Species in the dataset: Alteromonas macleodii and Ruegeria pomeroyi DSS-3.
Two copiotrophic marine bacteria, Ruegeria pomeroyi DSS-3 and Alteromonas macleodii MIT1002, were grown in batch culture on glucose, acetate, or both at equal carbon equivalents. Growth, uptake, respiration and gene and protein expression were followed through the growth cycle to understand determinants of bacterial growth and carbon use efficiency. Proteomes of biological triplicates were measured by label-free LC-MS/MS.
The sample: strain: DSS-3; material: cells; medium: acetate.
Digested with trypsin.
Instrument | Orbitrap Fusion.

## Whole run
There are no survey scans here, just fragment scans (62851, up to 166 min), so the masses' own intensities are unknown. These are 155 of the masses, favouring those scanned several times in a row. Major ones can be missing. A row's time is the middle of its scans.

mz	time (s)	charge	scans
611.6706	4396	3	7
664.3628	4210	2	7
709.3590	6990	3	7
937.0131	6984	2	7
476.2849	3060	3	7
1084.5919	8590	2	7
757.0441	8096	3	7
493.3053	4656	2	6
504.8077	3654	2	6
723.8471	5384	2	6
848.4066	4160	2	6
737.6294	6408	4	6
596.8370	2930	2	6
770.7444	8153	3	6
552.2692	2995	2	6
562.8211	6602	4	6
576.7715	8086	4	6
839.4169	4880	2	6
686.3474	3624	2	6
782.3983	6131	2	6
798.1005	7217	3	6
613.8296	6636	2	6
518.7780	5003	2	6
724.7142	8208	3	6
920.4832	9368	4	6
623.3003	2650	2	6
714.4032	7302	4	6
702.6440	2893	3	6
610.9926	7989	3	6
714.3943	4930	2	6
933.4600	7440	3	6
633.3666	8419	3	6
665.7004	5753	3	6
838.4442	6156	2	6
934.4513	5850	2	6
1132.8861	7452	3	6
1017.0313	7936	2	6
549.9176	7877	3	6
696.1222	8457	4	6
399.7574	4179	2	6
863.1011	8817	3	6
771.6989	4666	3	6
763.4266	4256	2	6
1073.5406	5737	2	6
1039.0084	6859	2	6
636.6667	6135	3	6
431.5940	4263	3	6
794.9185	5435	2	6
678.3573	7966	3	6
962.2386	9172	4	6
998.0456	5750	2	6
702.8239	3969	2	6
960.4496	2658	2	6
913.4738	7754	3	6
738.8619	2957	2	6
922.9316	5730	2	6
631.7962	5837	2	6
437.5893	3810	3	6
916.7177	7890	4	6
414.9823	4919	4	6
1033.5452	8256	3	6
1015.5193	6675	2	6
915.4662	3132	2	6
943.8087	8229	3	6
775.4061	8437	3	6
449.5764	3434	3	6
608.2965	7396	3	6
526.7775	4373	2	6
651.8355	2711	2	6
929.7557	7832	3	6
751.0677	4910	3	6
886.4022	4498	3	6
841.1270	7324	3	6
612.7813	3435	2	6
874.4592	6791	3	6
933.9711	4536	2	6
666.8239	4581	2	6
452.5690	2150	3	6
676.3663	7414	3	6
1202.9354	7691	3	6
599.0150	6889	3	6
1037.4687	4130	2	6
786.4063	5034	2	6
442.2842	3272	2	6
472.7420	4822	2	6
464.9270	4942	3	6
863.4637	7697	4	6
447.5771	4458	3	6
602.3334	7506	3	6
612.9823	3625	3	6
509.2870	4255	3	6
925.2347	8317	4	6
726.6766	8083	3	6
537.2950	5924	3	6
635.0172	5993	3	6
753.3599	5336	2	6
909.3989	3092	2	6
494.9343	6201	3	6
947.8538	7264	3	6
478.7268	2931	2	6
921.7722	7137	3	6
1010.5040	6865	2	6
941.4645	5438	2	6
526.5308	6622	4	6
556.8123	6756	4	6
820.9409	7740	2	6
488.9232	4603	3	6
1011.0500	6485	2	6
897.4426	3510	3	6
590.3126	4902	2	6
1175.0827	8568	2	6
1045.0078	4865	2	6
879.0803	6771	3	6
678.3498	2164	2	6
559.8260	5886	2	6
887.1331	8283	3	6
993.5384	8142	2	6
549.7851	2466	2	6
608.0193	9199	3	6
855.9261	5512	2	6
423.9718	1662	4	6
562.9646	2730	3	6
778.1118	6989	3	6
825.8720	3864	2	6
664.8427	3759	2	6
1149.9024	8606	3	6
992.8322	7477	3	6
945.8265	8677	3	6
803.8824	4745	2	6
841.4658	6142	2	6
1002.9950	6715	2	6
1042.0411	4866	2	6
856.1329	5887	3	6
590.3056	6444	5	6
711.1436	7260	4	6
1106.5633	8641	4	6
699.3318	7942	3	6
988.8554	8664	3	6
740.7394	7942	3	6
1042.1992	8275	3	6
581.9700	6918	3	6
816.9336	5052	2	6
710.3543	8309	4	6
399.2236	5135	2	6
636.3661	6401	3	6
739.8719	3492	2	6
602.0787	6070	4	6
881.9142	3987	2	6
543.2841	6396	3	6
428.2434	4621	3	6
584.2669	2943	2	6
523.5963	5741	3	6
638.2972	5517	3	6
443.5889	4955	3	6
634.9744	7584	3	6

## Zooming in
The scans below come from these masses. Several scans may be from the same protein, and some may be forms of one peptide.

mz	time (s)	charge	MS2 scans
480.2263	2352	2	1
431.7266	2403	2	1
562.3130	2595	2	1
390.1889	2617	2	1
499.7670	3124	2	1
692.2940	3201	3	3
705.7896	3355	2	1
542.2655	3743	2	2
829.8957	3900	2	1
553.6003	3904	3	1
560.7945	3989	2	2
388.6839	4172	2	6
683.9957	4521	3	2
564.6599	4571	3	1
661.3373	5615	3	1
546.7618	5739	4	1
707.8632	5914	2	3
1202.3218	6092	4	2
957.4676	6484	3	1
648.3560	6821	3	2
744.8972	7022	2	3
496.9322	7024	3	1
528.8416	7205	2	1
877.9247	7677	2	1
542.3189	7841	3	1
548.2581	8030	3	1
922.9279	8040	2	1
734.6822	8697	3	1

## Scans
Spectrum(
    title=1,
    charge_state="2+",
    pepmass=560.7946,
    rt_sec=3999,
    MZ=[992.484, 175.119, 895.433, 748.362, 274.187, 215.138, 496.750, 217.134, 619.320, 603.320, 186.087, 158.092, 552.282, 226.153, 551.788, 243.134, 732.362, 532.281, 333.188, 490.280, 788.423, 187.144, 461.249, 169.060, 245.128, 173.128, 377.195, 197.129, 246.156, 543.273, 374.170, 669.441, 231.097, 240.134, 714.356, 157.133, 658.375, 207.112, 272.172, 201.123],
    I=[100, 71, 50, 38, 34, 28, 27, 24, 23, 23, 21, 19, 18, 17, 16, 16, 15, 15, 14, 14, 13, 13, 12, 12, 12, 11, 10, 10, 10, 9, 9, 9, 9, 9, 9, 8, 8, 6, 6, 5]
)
Top candidate: KPFEELMAR
Certainty: 0.99
Runners-up: none
Source protein: Transcriptional activator protein FnrL (fnrL, Q5LMN2)
Identified fragments: y1 at 175.119; y2 at 246.156; y3 at 377.195; y4 at 490.280; y5 at 619.320; y6 at 748.362; y7 at 895.433; y8 at 992.484; y8(2+) at 496.750; b2 at 226.153; y1-NH3 at 158.092; prec-H2O(2+) at 551.788; prec-NH3(2+) at 552.282; EL-CO internal at 215.138; PF-CO internal at 217.134; EL internal at 243.134; PF internal at 245.128; PFE internal at 374.170

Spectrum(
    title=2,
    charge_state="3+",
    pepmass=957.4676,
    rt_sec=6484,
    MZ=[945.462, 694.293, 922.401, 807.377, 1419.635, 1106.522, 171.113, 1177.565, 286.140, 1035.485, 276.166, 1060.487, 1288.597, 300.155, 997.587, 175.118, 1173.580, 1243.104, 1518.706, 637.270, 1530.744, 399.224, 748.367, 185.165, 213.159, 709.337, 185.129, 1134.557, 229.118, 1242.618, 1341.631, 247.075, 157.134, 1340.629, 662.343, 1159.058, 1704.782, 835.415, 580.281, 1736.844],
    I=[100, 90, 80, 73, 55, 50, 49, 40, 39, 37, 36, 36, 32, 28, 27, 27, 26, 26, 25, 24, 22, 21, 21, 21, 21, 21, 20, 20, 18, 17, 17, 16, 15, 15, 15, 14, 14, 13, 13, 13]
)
Top candidate: AVESPAPNRPDPDALYAALDLGTNSC[Carbamidomethyl]R
Certainty: 0.90
Runners-up: none
Source protein: Phosphatase, Ppx/GppA family (SPO1859, Q5LSA9)
Identified fragments: y1 at 175.118; y5 at 637.270; y6 at 694.293; y7 at 807.377; y8 at 922.401; y9 at 1035.485; y10 at 1106.522; y11 at 1177.565; y12 at 1340.629; b2 at 171.113; b3 at 300.155; b11 at 1134.557; b14(2+) at 709.337; b15 at 1530.744; y11-H2O(2+) at 580.281; y25-H2O(2+) at 1341.631; b8-H2O at 748.367; AL-CO internal at 157.134; AL internal at 185.129; VE internal at 229.118; DLG internal at 286.140; LDLG internal at 399.224

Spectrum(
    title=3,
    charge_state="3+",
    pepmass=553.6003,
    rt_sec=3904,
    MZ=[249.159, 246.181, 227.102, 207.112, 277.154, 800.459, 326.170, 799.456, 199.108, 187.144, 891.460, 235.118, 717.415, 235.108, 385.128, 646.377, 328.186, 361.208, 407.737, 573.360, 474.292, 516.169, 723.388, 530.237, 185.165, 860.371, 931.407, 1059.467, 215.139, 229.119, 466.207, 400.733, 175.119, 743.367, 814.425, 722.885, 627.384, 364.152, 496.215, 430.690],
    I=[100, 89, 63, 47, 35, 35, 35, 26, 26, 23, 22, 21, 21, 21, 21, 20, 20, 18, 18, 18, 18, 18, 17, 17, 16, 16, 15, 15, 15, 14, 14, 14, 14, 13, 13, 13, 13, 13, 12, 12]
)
Top candidate: SC[Carbamidomethyl]HMIESPAGETIVK
Certainty: 0.90
Runners-up: none
Source protein: Cytochrome c family protein (SPO0130, Q5LWT7)
Identified fragments: y2 at 246.181; y6 at 646.377; y7 at 717.415; y8(2+) at 407.737; b3 at 385.128; b4 at 516.169

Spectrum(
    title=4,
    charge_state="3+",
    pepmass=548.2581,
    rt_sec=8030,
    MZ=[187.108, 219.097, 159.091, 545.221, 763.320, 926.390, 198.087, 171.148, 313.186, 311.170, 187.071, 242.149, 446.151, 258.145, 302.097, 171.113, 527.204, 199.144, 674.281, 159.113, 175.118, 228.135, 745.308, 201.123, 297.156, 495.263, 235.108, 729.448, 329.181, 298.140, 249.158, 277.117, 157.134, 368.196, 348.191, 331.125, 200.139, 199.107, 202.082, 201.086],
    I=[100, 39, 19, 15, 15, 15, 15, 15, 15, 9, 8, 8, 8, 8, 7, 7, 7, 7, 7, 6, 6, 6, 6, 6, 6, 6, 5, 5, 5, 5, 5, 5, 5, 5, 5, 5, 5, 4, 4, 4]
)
Top candidate: SGGEDVFAYLQSVAAE
Certainty: 0.90
Runners-up: none
Source protein: Cytochrome c family protein (SPO0130, Q5LWT7)
Identified fragments: y2 at 219.097; b3 at 202.082; b4 at 331.125; b5 at 446.151; b6 at 545.221; b8 at 763.320; b9 at 926.390; y2-H2O at 201.086; b6-H2O at 527.204; b7-H2O at 674.281; b8-H2O at 745.308; VAA internal at 242.149; SVA internal at 258.145; GED internal at 302.097; LQS-H2O internal at 311.170; LQS internal at 329.181; AYL internal at 348.191; FAYL internal at 495.263

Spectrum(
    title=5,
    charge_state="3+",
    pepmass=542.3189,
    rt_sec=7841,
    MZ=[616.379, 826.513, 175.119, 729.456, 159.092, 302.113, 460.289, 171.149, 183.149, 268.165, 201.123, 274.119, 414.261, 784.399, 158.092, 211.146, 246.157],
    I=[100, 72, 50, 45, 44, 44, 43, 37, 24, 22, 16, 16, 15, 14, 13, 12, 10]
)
Top candidate: VVDWISVPLGVATLR
Certainty: 0.90
Runners-up: none
Source protein: Phosphatase, Ppx/GppA family (SPO1859, Q5LSA9)
Identified fragments: y1 at 175.119; y4 at 460.289; y6 at 616.379; y7 at 729.456; y8 at 826.513; y1-NH3 at 158.092; a2 at 171.149; PL-CO internal at 183.149; IS internal at 201.123; PL internal at 211.146; PLG internal at 268.165; DW-CO internal at 274.119; DW internal at 302.113; Imm-W at 159.092

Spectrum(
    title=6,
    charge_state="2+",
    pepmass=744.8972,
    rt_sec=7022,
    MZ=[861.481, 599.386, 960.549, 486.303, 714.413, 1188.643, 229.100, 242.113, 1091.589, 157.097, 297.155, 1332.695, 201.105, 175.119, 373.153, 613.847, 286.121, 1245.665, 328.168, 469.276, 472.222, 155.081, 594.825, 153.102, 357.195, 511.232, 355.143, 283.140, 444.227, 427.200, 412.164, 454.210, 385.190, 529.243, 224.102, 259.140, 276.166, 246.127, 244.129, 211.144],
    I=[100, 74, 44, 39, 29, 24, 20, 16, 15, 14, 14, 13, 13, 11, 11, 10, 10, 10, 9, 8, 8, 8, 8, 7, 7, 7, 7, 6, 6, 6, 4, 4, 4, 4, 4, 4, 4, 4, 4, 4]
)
Top candidate: GVSGPMVFDLPLTR
Certainty: 0.99
Runners-up: none
Source protein: Transcriptional activator protein FnrL (fnrL, Q5LMN2)
Identified fragments: y1 at 175.119; y2 at 276.166; y4 at 486.303; y5 at 599.386; y6 at 714.413; y7 at 861.481; y8 at 960.549; y9 at 1091.589; y10 at 1188.643; y10(2+) at 594.825; y11 at 1245.665; y12 at 1332.695; b2 at 157.097; b3 at 244.129; b6 at 529.243; y2-NH3 at 259.140; y4-NH3 at 469.276; b4-H2O at 283.140; b6-H2O at 511.232; GP internal at 155.081; PM-CO internal at 201.105; LP internal at 211.144; SGP-H2O internal at 224.102; PM internal at 229.100; SGP internal at 242.113; GPM internal at 286.121; PMV internal at 328.168; SGPM internal at 373.153; GPMV internal at 385.190

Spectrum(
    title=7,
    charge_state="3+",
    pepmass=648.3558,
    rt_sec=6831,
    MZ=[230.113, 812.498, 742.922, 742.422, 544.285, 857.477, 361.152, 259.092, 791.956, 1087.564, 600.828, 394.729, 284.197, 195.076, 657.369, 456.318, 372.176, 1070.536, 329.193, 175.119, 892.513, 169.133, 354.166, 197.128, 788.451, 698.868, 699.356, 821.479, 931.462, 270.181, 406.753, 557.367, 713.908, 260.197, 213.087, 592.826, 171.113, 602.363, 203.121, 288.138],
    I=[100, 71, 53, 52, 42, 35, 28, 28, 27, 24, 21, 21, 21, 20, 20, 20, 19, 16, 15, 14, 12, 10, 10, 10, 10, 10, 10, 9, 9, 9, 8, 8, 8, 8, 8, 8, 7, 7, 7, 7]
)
Top candidate: TQMVGLLLPSDFVGRPGR
Certainty: 0.99
Runners-up: none
Source protein: Transcriptional activator protein FnrL (fnrL, Q5LMN2)
Identified fragments: y1 at 175.119; y3 at 329.193; y7 at 788.451; y7(2+) at 394.729; y10 at 1087.564; y10(2+) at 544.285; y11(2+) at 600.828; y12(2+) at 657.369; y13(2+) at 713.908; y14(2+) at 742.422; y15(2+) at 791.956; y16(2+) at 857.477; b2 at 230.113; b3 at 361.152; y10-NH3 at 1070.536; b2-NH3 at 213.087; GL internal at 171.113; VGL internal at 270.181; GLL internal at 284.197; MVG internal at 288.138; y14(2+) M+1 at 742.922

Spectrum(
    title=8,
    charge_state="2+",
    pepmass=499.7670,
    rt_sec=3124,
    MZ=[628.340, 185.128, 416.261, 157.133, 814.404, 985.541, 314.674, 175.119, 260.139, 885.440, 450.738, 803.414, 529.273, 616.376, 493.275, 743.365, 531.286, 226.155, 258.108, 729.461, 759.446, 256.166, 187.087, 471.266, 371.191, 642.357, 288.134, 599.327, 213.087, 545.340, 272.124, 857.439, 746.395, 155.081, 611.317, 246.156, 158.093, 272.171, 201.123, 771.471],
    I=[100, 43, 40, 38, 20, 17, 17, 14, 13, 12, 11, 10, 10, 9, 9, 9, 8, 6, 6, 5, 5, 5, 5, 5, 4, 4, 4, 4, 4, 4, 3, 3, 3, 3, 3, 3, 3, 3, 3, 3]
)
Top candidate: LAADPDGIAR
Certainty: 0.99
Runners-up: none
Source protein: Threonylcarbamoyl-AMP synthase (SPO0297, Q5LX83)
Identified fragments: y1 at 175.119; y2 at 246.156; y4 at 416.261; y5 at 531.286; y6 at 628.340; y6(2+) at 314.674; y7 at 743.365; y8 at 814.404; y9 at 885.440; b2 at 185.128; b3 at 256.166; b4 at 371.191; y1-NH3 at 158.093; y6-NH3 at 611.317; a2 at 157.133; DP internal at 213.087; AAD internal at 258.108

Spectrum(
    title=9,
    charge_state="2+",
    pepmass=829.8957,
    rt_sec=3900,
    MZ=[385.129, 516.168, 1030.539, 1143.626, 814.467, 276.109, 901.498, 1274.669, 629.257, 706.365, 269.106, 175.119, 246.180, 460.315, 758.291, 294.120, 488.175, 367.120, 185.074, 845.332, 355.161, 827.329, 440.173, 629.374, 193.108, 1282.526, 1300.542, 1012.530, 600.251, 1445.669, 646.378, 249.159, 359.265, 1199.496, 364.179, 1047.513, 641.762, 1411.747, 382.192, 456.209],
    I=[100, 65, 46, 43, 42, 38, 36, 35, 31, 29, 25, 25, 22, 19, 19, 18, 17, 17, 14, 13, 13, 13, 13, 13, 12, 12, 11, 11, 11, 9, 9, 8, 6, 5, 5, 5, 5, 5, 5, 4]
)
The same neutral mass as scan 3, at another charge and at about the same time. The peaks in common include that scan's b3, b4, y2 and y6.
Top candidate: SC[Carbamidomethyl]HMIESPAGETIVK
Certainty: 0.99
Runners-up: none
Source protein: Cytochrome c family protein (SPO0130, Q5LWT7)
Identified fragments: y2 at 246.180; y3 at 359.265; y4 at 460.315; y6 at 646.378; y8 at 814.467; y9 at 901.498; y10 at 1030.539; y11 at 1143.626; y12 at 1274.669; y13 at 1411.747; y13(2+) at 706.365; b3 at 385.129; b4 at 516.168; b5 at 629.257; b6 at 758.291; b7 at 845.332; b11 at 1199.496; b11(2+) at 600.251; b12 at 1300.542; y10-H2O at 1012.530; b3-H2O at 367.120; b7-H2O at 827.329; b12-H2O at 1282.526; b12-H2O(2+) at 641.762; a4 at 488.175; HM internal at 269.106; PAGE internal at 355.161; HMI internal at 382.192; PAGET internal at 456.209

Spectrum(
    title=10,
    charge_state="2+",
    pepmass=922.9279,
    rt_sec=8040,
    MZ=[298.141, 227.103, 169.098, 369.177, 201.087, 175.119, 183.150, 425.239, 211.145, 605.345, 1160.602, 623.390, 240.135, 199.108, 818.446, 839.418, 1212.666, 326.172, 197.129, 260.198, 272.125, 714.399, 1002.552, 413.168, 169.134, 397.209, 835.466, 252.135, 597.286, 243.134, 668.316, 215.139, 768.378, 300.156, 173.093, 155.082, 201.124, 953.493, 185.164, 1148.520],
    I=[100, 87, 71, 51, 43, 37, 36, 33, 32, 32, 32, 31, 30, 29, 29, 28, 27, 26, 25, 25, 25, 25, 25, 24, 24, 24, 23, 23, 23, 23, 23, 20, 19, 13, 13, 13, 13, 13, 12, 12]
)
Top candidate: no confident match

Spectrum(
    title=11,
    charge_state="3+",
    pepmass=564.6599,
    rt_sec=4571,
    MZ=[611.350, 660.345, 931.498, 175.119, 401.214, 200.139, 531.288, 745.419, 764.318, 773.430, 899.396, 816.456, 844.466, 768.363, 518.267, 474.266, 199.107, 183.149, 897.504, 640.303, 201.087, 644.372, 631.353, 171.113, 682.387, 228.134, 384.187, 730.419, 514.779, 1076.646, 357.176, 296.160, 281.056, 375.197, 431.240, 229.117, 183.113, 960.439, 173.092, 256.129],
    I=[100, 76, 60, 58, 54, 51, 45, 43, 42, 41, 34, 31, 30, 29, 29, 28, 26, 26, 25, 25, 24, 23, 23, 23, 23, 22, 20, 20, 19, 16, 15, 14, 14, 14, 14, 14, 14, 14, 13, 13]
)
Top candidate: LDTTGKPIAIAPIPER
Certainty: 0.90
Runners-up: none
Source protein: Threonylcarbamoyl-AMP synthase (SPO0297, Q5LX83)
Identified fragments: y1 at 175.119; y3 at 401.214; y5 at 611.350; y6 at 682.387; y10 at 1076.646; b2 at 229.117; b9 at 897.504; y3-NH3 at 384.187
Further peaks fit a co-eluting peptide: EALATLGGIER, charge 2, m/z 565.31; its peaks: b2 at 201.087; y4 at 474.266; y5 at 531.288; y6 at 644.372; y7 at 745.419; y8 at 816.456

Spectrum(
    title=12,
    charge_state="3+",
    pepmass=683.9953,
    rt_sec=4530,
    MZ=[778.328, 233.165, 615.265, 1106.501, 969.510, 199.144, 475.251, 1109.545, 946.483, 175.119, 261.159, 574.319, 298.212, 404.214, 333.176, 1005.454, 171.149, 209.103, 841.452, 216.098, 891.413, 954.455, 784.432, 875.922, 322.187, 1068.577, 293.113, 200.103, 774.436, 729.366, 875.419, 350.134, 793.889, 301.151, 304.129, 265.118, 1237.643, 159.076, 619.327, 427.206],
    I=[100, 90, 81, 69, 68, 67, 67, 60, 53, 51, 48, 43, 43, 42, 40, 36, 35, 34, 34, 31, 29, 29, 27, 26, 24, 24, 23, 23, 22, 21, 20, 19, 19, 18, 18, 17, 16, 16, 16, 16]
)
Top candidate: AAGTYEGYKYGDSLVAAGEK
Certainty: 0.99
Runners-up: none
Source protein: Cytochrome c family protein (SPO0130, Q5LWT7)
Identified fragments: y3 at 333.176; y4 at 404.214; y5 at 475.251; y6 at 574.319; y8 at 774.436; y10 at 946.483; y11 at 1109.545; y12 at 1237.643; y12(2+) at 619.327; y14(2+) at 729.366; y15(2+) at 793.889; y16(2+) at 875.419; y18(2+) at 954.455; b3 at 200.103; b4 at 301.151; YEG internal at 350.134; y16(2+) M+1 at 875.922

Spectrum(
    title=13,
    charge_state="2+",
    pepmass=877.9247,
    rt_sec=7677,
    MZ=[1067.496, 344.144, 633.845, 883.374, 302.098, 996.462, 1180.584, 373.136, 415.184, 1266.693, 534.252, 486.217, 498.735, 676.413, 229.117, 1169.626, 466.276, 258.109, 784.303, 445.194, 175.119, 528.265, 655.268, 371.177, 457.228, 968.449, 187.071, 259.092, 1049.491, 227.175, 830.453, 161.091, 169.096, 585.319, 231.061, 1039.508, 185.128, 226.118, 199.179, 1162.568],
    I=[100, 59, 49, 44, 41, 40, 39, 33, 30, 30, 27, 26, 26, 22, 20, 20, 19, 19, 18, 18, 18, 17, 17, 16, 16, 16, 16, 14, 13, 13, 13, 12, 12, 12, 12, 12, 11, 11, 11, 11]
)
Top candidate: [Gln->pyro-Glu]-QNEGKDEVLAILDDAAA
Certainty: 0.90
Runners-up: none
Source protein: Lipopolysaccharide assembly protein A domain-containing protein (SPO0805, Q5LV97)
Identified fragments: y2 at 161.091; b6 at 655.268; b7 at 784.303; b8 at 883.374; b9 at 996.462; b9(2+) at 498.735; b10 at 1067.496; b10(2+) at 534.252; b11 at 1180.584; b10-H2O at 1049.491; b11-H2O at 1162.568; a10 at 1039.508; DAA internal at 258.109; DDA internal at 302.098; DEV internal at 344.144; DDAA internal at 373.136; LDDA internal at 415.184; DEVL internal at 457.228

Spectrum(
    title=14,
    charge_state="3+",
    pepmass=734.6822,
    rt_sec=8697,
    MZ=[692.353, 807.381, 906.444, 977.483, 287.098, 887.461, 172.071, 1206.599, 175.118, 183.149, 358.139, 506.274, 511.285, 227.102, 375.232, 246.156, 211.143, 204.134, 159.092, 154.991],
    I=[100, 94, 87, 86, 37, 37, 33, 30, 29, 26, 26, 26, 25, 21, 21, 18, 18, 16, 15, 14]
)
Top candidate: NGDAPEMAPLTQAVDWMLSR
Certainty: 0.99
Runners-up: none
Source protein: DNA-binding protein, putative (SPO2216, Q5LRB3)
Identified fragments: y1 at 175.118; y3 at 375.232; y4 at 506.274; y5 at 692.353; y6 at 807.381; y7 at 906.444; y8 at 977.483; y10 at 1206.599; b2 at 172.071; b3 at 287.098; b4 at 358.139; PL-CO internal at 183.149; PL internal at 211.143; PE internal at 227.102; PLTQA internal at 511.285; Imm-W at 159.092

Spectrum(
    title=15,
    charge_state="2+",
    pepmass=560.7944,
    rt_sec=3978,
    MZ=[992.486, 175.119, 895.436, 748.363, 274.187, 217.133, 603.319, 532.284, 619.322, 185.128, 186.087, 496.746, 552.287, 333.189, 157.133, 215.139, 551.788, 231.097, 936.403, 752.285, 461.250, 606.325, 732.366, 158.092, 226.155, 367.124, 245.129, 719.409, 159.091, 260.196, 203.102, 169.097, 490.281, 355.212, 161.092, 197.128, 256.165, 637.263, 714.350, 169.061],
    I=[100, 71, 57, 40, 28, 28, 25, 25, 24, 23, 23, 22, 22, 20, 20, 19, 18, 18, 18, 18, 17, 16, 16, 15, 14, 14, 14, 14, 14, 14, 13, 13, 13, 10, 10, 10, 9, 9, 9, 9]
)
Same precursor as scan 1 and at about the same time. Shared peaks include that scan's b2, y1, y4, y5, y6, y7, y8 and y8(2+).
Top candidate: KPFEELMAR
Certainty: 0.99
Runners-up: none
Source protein: Transcriptional activator protein FnrL (fnrL, Q5LMN2)
Identified fragments: y1 at 175.119; y4 at 490.281; y5 at 619.322; y6 at 748.363; y7 at 895.436; y8 at 992.486; y8(2+) at 496.746; b2 at 226.155; y1-NH3 at 158.092; b3-H2O at 355.212; prec-H2O(2+) at 551.788; PF-CO internal at 217.133; PF internal at 245.129; prec-H2O(2+) M+1 at 552.287

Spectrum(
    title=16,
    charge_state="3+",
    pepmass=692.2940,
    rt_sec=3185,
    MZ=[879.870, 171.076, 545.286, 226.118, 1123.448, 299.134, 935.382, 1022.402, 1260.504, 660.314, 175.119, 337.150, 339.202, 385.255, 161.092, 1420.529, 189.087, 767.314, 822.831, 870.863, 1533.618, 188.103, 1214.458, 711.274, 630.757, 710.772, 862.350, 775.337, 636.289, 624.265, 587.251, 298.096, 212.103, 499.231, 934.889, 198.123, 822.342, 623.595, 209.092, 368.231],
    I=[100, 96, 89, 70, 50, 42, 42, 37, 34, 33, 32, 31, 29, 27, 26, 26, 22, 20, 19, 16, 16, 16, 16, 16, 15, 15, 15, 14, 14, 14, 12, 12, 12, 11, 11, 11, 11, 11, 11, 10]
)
Top candidate: STQPQLC[Carbamidomethyl]HTSC[Carbamidomethyl]DDC[Carbamidomethyl]PIR
Certainty: 0.99
Runners-up: none
Source protein: Transcriptional activator protein FnrL (fnrL, Q5LMN2)
Identified fragments: y1 at 175.119; y3 at 385.255; y4 at 545.286; y5 at 660.314; y6 at 775.337; y8 at 1022.402; y9 at 1123.448; y10 at 1260.504; y10(2+) at 630.757; y11 at 1420.529; y11(2+) at 710.772; y12 at 1533.618; y12(2+) at 767.314; y14(2+) at 879.870; b2 at 189.087; y3-NH3 at 368.231; y13-H2O(2+) at 822.342; y13-NH3(2+) at 822.831; y14-H2O(2+) at 870.863; y15-H2O(2+) at 934.889; b2-H2O at 171.076; b3-H2O at 299.134; a2 at 161.092; QP-CO internal at 198.123; QP internal at 226.118; C[Carbamidomethyl]H internal at 298.096; PQL internal at 339.202; PQLC[Carbamidomethyl] internal at 499.231; PQLC[Carbamidomethyl]H internal at 636.289; y11(2+) M+1 at 711.274

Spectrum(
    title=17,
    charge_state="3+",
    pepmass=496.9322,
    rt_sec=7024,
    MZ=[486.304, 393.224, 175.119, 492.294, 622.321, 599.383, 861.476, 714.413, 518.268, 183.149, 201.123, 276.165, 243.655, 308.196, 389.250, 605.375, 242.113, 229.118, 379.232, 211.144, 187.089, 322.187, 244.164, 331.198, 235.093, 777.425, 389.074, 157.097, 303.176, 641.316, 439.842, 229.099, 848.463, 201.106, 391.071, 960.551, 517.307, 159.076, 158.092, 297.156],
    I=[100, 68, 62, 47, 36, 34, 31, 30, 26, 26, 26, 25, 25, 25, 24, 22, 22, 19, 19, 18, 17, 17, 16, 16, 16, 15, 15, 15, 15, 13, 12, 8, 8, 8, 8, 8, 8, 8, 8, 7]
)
Same neutral mass as scan 6, at another charge and at about the same time. The peaks in common include scan 6's b2, y1, y2, y4, y5, y6, y7 and y8.
Top candidate: GVSGPMVFDLPLTR
Certainty: 0.99
Runners-up: none
Source protein: Transcriptional activator protein FnrL (fnrL, Q5LMN2)
Identified fragments: y1 at 175.119; y2 at 276.165; y3 at 389.250; y4 at 486.304; y4(2+) at 243.655; y5 at 599.383; y6 at 714.413; y7 at 861.476; y8 at 960.551; b2 at 157.097; y1-NH3 at 158.092; SGP internal at 242.113

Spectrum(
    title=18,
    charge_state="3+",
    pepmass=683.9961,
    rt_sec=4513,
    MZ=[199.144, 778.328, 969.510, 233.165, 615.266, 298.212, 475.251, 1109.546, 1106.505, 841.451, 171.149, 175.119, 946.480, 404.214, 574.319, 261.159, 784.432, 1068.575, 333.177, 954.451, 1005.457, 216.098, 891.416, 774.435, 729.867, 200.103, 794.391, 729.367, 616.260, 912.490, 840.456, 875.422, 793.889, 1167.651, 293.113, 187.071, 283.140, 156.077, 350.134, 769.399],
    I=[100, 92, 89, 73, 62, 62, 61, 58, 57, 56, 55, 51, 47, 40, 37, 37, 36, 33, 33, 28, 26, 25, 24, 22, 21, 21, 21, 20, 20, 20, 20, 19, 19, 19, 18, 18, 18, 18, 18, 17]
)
Same precursor as scan 12 and at about the same time. Recurring here: scan 12's y6, y8, y10, y11, y14(2+), y15(2+), y16(2+) and y18(2+).
Top candidate: AAGTYEGYKYGDSLVAAGEK
Certainty: 0.99
Runners-up: none
Source protein: Cytochrome c family protein (SPO0130, Q5LWT7)
Identified fragments: y3 at 333.177; y4 at 404.214; y5 at 475.251; y6 at 574.319; y8 at 774.435; y10 at 946.480; y11 at 1109.546; y14(2+) at 729.367; y15(2+) at 793.889; y16(2+) at 875.422; y18(2+) at 954.451; b3 at 200.103; b4-H2O at 283.140; YEG internal at 350.134; y14(2+) M+1 at 729.867; y15(2+) M+1 at 794.391

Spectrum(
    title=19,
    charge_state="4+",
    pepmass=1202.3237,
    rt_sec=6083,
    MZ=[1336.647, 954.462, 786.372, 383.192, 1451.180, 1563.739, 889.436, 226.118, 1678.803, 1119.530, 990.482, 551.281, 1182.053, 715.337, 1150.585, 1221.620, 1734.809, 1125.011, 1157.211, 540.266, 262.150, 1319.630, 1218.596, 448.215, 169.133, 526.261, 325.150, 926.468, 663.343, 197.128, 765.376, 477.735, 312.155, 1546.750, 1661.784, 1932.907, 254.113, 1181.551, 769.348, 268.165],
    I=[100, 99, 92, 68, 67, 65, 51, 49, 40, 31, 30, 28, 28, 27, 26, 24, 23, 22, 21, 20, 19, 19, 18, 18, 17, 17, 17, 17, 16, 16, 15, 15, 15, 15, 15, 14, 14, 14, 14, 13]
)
Top candidate: none found

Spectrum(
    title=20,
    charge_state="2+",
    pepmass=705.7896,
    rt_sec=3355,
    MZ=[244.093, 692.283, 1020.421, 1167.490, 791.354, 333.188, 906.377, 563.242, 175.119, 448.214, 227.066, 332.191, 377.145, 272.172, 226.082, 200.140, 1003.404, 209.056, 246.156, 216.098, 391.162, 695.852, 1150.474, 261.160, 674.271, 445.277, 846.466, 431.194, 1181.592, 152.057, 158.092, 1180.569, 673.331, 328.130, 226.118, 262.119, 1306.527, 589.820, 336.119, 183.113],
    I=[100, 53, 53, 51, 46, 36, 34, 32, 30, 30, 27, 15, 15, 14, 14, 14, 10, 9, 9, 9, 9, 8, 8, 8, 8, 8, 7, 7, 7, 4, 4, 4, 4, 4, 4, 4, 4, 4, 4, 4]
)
Top candidate: DQFNDVEDDSAR
Certainty: 0.99
Runners-up: none
Source protein: Phosphatase, Ppx/GppA family (SPO1859, Q5LSA9)
Identified fragments: y1 at 175.119; y2 at 246.156; y3 at 333.188; y4 at 448.214; y5 at 563.242; y6 at 692.283; y7 at 791.354; y8 at 906.377; y9 at 1020.421; y10 at 1167.490; b2 at 244.093; b3 at 391.162; y1-NH3 at 158.092; y6-H2O at 674.271; y9-NH3 at 1003.404; y10-NH3 at 1150.474; b2-H2O at 226.082; b2-NH3 at 227.066; a2 at 216.098; FN internal at 262.119; FND internal at 377.145

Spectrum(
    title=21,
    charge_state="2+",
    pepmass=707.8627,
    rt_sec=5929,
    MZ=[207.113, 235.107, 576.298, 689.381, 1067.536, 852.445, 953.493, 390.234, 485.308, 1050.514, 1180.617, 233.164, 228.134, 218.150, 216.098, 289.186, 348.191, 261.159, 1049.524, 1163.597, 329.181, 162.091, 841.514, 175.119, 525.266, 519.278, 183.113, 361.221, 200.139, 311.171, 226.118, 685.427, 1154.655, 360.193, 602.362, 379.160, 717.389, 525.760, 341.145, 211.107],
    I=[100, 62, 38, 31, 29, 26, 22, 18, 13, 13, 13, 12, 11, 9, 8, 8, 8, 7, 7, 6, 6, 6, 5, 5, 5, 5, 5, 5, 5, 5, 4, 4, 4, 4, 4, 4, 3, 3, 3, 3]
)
Top candidate: SFLNTYLGETAAK
Certainty: 0.99
Runners-up: none
Source protein: Cytochrome c family protein (SPO0130, Q5LWT7)
Identified fragments: y2 at 218.150; y3 at 289.186; y4 at 390.234; y5 at 519.278; y6 at 576.298; y7 at 689.381; y8 at 852.445; y9 at 953.493; y10 at 1067.536; y11 at 1180.617; b2 at 235.107; b3 at 348.191; y2-H2O at 200.139; y10-H2O at 1049.524; y10-NH3 at 1050.514; y10-H2O(2+) at 525.266; y10-NH3(2+) at 525.760; y11-NH3 at 1163.597; a2 at 207.113; NT internal at 216.098; LN internal at 228.134; FL-CO internal at 233.164; FL internal at 261.159; LNT-H2O internal at 311.171; LNT internal at 329.181; NTY internal at 379.160

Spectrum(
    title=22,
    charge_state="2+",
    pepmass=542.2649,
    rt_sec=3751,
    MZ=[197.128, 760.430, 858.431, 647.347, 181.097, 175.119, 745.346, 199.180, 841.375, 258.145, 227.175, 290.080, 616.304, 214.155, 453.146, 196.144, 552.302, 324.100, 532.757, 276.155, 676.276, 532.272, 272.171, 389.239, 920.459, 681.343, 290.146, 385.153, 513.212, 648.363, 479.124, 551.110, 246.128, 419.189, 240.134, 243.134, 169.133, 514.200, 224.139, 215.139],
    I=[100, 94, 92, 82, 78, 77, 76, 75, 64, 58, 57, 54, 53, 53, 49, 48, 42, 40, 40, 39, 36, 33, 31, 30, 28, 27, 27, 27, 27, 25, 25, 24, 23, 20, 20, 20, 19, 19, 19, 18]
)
Top candidate: YC[Carbamidomethyl]INSASLR
Certainty: 0.90
Runners-up: none
Source protein: Peptide methionine sulfoxide reductase MsrB (msrB, Q5LM23)
Identified fragments: y1 at 175.119; y6 at 647.347; y7 at 760.430; y8 at 920.459; b2 at 324.100
Further peaks fit a co-eluting peptide: QIC[Carbamidomethyl]EYLEK, charge 2, m/z 541.76; its peaks: y2 at 276.155; y3 at 389.239; y4 at 552.302; y5 at 681.343; y6 at 841.375

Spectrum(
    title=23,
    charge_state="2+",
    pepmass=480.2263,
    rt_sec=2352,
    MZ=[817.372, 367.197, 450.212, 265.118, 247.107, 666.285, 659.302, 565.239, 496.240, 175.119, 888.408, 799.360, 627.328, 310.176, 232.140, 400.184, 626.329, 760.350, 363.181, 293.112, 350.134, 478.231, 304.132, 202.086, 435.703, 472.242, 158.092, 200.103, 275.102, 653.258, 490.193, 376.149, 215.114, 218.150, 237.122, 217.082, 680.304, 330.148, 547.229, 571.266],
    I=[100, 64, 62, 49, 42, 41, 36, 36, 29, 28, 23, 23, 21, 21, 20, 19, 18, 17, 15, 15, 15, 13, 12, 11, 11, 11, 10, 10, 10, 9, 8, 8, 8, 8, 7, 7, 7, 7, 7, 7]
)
Top candidate: AAGTYEGYK
Certainty: 0.99
Runners-up: none
Source protein: Cytochrome c family protein (SPO0130, Q5LWT7)
Identified fragments: y2 at 310.176; y3 at 367.197; y4 at 496.240; y5 at 659.302; y6 at 760.350; y7 at 817.372; y8 at 888.408; b3 at 200.103; y4-H2O at 478.231; y7-H2O at 799.360; y7-H2O(2+) at 400.184; y8-H2O(2+) at 435.703; TY-CO internal at 237.122; TY-H2O internal at 247.107; TY internal at 265.118; YEG internal at 350.134
Further peaks fit a co-eluting peptide: EYTDSMGR, charge 2, m/z 479.70; its peaks: y1 at 175.119; y2 at 232.140; b2 at 293.112; y3 at 363.181; y4 at 450.212; y5 at 565.239; y6 at 666.285

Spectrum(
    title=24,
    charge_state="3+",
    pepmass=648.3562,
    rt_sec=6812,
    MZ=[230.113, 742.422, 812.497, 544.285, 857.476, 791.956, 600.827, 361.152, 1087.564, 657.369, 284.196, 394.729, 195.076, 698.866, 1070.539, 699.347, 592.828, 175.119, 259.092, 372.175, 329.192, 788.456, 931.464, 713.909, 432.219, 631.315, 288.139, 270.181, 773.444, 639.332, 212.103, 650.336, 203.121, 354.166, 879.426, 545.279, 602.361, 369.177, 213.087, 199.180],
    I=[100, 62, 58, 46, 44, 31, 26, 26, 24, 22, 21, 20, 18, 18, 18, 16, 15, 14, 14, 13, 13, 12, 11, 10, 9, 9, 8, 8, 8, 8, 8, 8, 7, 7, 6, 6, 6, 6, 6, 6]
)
The same precursor as scan 7 and at about the same time. The peaks in common include that scan's y10, y10(2+), y11(2+), y12(2+), y13(2+), y14(2+), y15(2+) and y16(2+).
Top candidate: TQMVGLLLPSDFVGRPGR
Certainty: 0.99
Runners-up: none
Source protein: Transcriptional activator protein FnrL (fnrL, Q5LMN2)
Identified fragments: y1 at 175.119; y3 at 329.192; y7 at 788.456; y7(2+) at 394.729; y10 at 1087.564; y10(2+) at 544.285; y11(2+) at 600.827; y12(2+) at 657.369; y13(2+) at 713.909; y14(2+) at 742.422; y15(2+) at 791.956; y16(2+) at 857.476; b2 at 230.113; b3 at 361.152; y10-NH3 at 1070.539; b2-H2O at 212.103; b2-NH3 at 213.087; VGL internal at 270.181; GLL internal at 284.196; MVG internal at 288.139

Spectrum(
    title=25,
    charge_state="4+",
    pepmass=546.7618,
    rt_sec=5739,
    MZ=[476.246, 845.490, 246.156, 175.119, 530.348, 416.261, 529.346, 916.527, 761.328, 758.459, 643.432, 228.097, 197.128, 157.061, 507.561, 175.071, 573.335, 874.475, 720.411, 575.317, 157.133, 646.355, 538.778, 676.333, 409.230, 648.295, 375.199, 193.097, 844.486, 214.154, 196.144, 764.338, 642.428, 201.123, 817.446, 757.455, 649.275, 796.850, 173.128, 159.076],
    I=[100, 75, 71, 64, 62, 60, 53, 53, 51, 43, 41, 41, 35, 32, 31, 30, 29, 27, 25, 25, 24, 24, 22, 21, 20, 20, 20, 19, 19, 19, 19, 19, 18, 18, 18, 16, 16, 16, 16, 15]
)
Top candidate: none found
Some peaks fit a peptide that may have been co-isolated: SSASDILGALR, charge 2, m/z 545.30; its peaks: b2 at 175.071; y1 at 175.119; y4 at 416.261; y5 at 529.346; y6 at 642.428; y7 at 757.455; y8 at 844.486

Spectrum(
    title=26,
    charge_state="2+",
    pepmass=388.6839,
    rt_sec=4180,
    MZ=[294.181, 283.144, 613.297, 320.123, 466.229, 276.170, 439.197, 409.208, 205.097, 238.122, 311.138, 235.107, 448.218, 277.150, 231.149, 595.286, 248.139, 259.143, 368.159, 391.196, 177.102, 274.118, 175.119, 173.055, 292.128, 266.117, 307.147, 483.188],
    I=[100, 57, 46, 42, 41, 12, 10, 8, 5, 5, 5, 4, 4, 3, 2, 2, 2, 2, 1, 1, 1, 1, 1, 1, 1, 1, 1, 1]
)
Top candidate: unknown

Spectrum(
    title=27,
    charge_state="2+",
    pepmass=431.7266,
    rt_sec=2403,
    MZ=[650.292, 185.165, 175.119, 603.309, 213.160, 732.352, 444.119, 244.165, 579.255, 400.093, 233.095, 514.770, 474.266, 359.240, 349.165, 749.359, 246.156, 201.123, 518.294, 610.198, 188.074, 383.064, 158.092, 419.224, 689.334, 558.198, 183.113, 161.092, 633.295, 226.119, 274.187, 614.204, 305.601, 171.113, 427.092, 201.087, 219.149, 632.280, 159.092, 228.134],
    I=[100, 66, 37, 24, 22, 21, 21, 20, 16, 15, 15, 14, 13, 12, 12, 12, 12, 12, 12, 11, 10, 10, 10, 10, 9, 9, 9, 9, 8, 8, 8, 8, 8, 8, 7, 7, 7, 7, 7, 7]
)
Top candidate: LVATEACR
Certainty: 0.99
Runners-up: none
Source protein: Phosphatase, Ppx/GppA family (SPO1859, Q5LSA9)
Identified fragments: y1 at 175.119; y3 at 349.165; y5 at 579.255; y6 at 650.292; y7 at 749.359; b2 at 213.160; y1-NH3 at 158.092; y6-H2O at 632.280; a2 at 185.165; VA internal at 171.113; EA internal at 201.087

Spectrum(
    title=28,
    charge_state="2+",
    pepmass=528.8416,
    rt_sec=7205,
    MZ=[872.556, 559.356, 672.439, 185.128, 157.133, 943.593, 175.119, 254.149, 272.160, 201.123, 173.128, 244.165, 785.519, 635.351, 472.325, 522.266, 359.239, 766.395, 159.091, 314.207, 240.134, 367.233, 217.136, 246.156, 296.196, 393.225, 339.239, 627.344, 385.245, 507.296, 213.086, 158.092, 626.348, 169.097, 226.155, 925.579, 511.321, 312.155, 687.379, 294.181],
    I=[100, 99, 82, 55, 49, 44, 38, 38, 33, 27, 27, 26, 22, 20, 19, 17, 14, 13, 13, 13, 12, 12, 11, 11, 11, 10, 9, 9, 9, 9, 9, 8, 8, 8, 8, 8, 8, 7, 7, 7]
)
Top candidate: IASLLSIIAR
Certainty: 0.99
Runners-up: none
Source protein: Transcriptional activator protein FnrL (fnrL, Q5LMN2)
Identified fragments: y1 at 175.119; y2 at 246.156; y3 at 359.239; y4 at 472.325; y5 at 559.356; y6 at 672.439; y7 at 785.519; y8 at 872.556; y9 at 943.593; b2 at 185.128; b3 at 272.160; b4 at 385.245; y1-NH3 at 158.092; y9-H2O at 925.579; b3-H2O at 254.149; b4-H2O at 367.233; a2 at 157.133; a3 at 244.165; SL-CO internal at 173.128; SL internal at 201.123; SLL-H2O internal at 296.196; SLL internal at 314.207
Further peaks fit a co-eluting peptide: VPAPAAPTIMLEAFR, charge 3, m/z 528.63; its peaks: y3 at 393.225; y4 at 522.266; y5 at 635.351; y6 at 766.395

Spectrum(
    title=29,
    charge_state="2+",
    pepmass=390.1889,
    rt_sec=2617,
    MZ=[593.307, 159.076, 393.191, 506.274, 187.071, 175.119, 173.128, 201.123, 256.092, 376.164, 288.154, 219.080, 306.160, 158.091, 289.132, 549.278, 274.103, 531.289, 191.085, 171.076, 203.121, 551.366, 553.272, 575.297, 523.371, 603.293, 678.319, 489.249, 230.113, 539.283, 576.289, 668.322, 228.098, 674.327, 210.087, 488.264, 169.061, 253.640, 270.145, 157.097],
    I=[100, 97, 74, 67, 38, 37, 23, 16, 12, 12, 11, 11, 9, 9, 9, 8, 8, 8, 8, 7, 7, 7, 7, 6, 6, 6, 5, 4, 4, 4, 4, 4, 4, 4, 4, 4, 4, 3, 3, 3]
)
Top candidate: DASLSMR
Certainty: 0.99
Runners-up: none
Source protein: Transcriptional activator protein FnrL (fnrL, Q5LMN2)
Identified fragments: y1 at 175.119; y2 at 306.160; y3 at 393.191; y4 at 506.274; y4(2+) at 253.640; y5 at 593.307; b2 at 187.071; b3 at 274.103; y1-NH3 at 158.091; y2-NH3 at 289.132; y3-NH3 at 376.164; y4-H2O at 488.264; y4-NH3 at 489.249; y5-H2O at 575.297; y5-H2O(2+) at 288.154; b2-H2O at 169.061; b3-H2O at 256.092; a2 at 159.076; SL-CO internal at 173.128; SM-CO internal at 191.085; SL internal at 201.123; SM internal at 219.080

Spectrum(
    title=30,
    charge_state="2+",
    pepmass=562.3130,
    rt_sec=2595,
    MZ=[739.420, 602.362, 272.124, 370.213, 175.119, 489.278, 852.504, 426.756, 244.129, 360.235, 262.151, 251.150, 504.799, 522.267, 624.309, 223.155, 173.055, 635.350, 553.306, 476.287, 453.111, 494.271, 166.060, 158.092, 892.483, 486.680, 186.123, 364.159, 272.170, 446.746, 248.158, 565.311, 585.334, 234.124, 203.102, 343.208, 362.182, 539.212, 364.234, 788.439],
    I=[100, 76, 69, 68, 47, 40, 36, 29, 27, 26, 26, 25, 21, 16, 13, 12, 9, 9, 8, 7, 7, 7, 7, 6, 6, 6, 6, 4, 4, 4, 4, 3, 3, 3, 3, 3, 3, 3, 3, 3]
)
Top candidate: DGVIHLEGKR
Certainty: 0.99
Runners-up: none
Source protein: Transcriptional activator protein FnrL (fnrL, Q5LMN2)
Identified fragments: y1 at 175.119; y3 at 360.235; y4 at 489.278; y5 at 602.362; y6 at 739.420; y6(2+) at 370.213; y7 at 852.504; y7(2+) at 426.756; y8(2+) at 476.287; y9(2+) at 504.799; b2 at 173.055; b3 at 272.124; b5 at 522.267; b6 at 635.350; y1-NH3 at 158.092; y3-NH3 at 343.208; y5-NH3 at 585.334; a3 at 244.129; a5 at 494.271; prec-H2O(2+) at 553.306; GK internal at 186.123; IH-CO internal at 223.155; IH internal at 251.150; IHL internal at 364.234

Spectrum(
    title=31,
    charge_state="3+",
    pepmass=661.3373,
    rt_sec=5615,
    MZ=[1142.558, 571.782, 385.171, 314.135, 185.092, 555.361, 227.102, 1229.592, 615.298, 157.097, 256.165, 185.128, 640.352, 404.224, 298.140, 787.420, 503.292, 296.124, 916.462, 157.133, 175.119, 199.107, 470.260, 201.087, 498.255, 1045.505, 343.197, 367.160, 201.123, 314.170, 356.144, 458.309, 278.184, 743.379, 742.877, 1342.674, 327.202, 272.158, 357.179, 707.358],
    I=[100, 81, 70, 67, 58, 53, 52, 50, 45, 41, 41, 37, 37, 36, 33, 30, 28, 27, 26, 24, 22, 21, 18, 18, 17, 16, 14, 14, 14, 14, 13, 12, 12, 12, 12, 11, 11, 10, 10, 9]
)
Top candidate: SPEAIAALSPEEFHVTQR
Certainty: 0.99
Runners-up: none
Source protein: Peptide methionine sulfoxide reductase MsrB (msrB, Q5LM23)
Identified fragments: y1 at 175.119; y3 at 404.224; y4 at 503.292; y5 at 640.352; y6 at 787.420; y7 at 916.462; y8 at 1045.505; y9 at 1142.558; y9(2+) at 571.782; y10 at 1229.592; y10(2+) at 615.298; y12(2+) at 707.358; y13(2+) at 742.877; b2 at 185.092; b3 at 314.135; b4 at 385.171; b5 at 498.255; b3-H2O at 296.124; b4-H2O at 367.160; a2 at 157.097; a4 at 357.179; a5 at 470.260; AI-CO internal at 157.133; AI internal at 185.128; PE-CO internal at 199.107; EA internal at 201.087; LS internal at 201.123; PE internal at 227.102; AIA internal at 256.165; ALS internal at 272.158; PEA internal at 298.140; EAI internal at 314.170; AIAA internal at 327.202; AALS internal at 343.197; PEE internal at 356.144; y13(2+) M+1 at 743.379

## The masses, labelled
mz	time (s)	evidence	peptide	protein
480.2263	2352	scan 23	AAGTYEGYK	Cytochrome c family protein (Q5LWT7)
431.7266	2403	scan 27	LVATEACR	Phosphatase, Ppx/GppA family (Q5LSA9)
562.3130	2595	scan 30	DGVIHLEGKR	fnrL
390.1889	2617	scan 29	DASLSMR	fnrL
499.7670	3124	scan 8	LAADPDGIAR	Threonylcarbamoyl-AMP synthase (Q5LX83)
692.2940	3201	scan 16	STQPQLC[Carbamidomethyl]HTSC[Carbamidomethyl]DDC[Carbamidomethyl]PIR	fnrL
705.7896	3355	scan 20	DQFNDVEDDSAR	Phosphatase, Ppx/GppA family (Q5LSA9)
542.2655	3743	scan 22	YC[Carbamidomethyl]INSASLR	msrB
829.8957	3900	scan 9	SC[Carbamidomethyl]HMIESPAGETIVK	Cytochrome c family protein (Q5LWT7)
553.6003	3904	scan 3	SC[Carbamidomethyl]HMIESPAGETIVK	Cytochrome c family protein (Q5LWT7)
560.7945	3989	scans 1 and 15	KPFEELMAR	fnrL
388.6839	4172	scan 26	unknown	-
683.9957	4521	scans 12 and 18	AAGTYEGYKYGDSLVAAGEK	Cytochrome c family protein (Q5LWT7)
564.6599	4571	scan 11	LDTTGKPIAIAPIPER	Threonylcarbamoyl-AMP synthase (Q5LX83)
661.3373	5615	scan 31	SPEAIAALSPEEFHVTQR	msrB
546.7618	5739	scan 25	unknown	-
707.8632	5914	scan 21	SFLNTYLGETAAK	Cytochrome c family protein (Q5LWT7)
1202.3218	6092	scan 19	unknown	-
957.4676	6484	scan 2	AVESPAPNRPDPDALYAALDLGTNSC[Carbamidomethyl]R	Phosphatase, Ppx/GppA family (Q5LSA9)
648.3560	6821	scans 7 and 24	TQMVGLLLPSDFVGRPGR	fnrL
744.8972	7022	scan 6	GVSGPMVFDLPLTR	fnrL
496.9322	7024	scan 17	GVSGPMVFDLPLTR	fnrL
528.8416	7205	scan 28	IASLLSIIAR	fnrL
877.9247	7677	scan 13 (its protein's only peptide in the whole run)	[Gln->pyro-Glu]-QNEGKDEVLAILDDAAA	Lipopolysaccharide assembly protein A domain-containing protein (Q5LV97) (rests on one peptide)
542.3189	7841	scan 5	VVDWISVPLGVATLR	Phosphatase, Ppx/GppA family (Q5LSA9)
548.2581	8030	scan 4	SGGEDVFAYLQSVAAE	Cytochrome c family protein (Q5LWT7)
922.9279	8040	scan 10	unknown	-
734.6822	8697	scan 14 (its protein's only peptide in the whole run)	NGDAPEMAPLTQAVDWMLSR	DNA-binding protein, putative (Q5LRB3) (rests on one peptide)

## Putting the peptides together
- Scans 1, 6, 7, 15, 16, 17, 24, 28, 29 and 30: 7 peptides of Transcriptional activator protein FnrL (fnrL, Q5LMN2). These scans cover residues 2-18, 78-95, 116-124, 159-168, 170-190 and 214-223 of its 247 residues.
- Scans 2, 5, 20 and 27: 4 peptides of Phosphatase, Ppx/GppA family (SPO1859, Q5LSA9). These scans cover residues 15-41, 103-110 and 205-231 of its 370 residues.
- Scans 3, 4, 9, 12, 18, 21 and 23: 5 peptides of Cytochrome c family protein (SPO0130, Q5LWT7). These scans cover residues 35-49, 64-83, 101-113 and 122-137 of its 137 residues.
- Scans 8 and 11: 2 peptides of Threonylcarbamoyl-AMP synthase (SPO0297, Q5LX83). These scans cover residues 9-18 and 282-297 of its 316 residues.
- Scans 22 and 31: 2 peptides of Peptide methionine sulfoxide reductase MsrB (msrB, Q5LM23). These scans cover residues 7-24 and 118-126 of its 149 residues.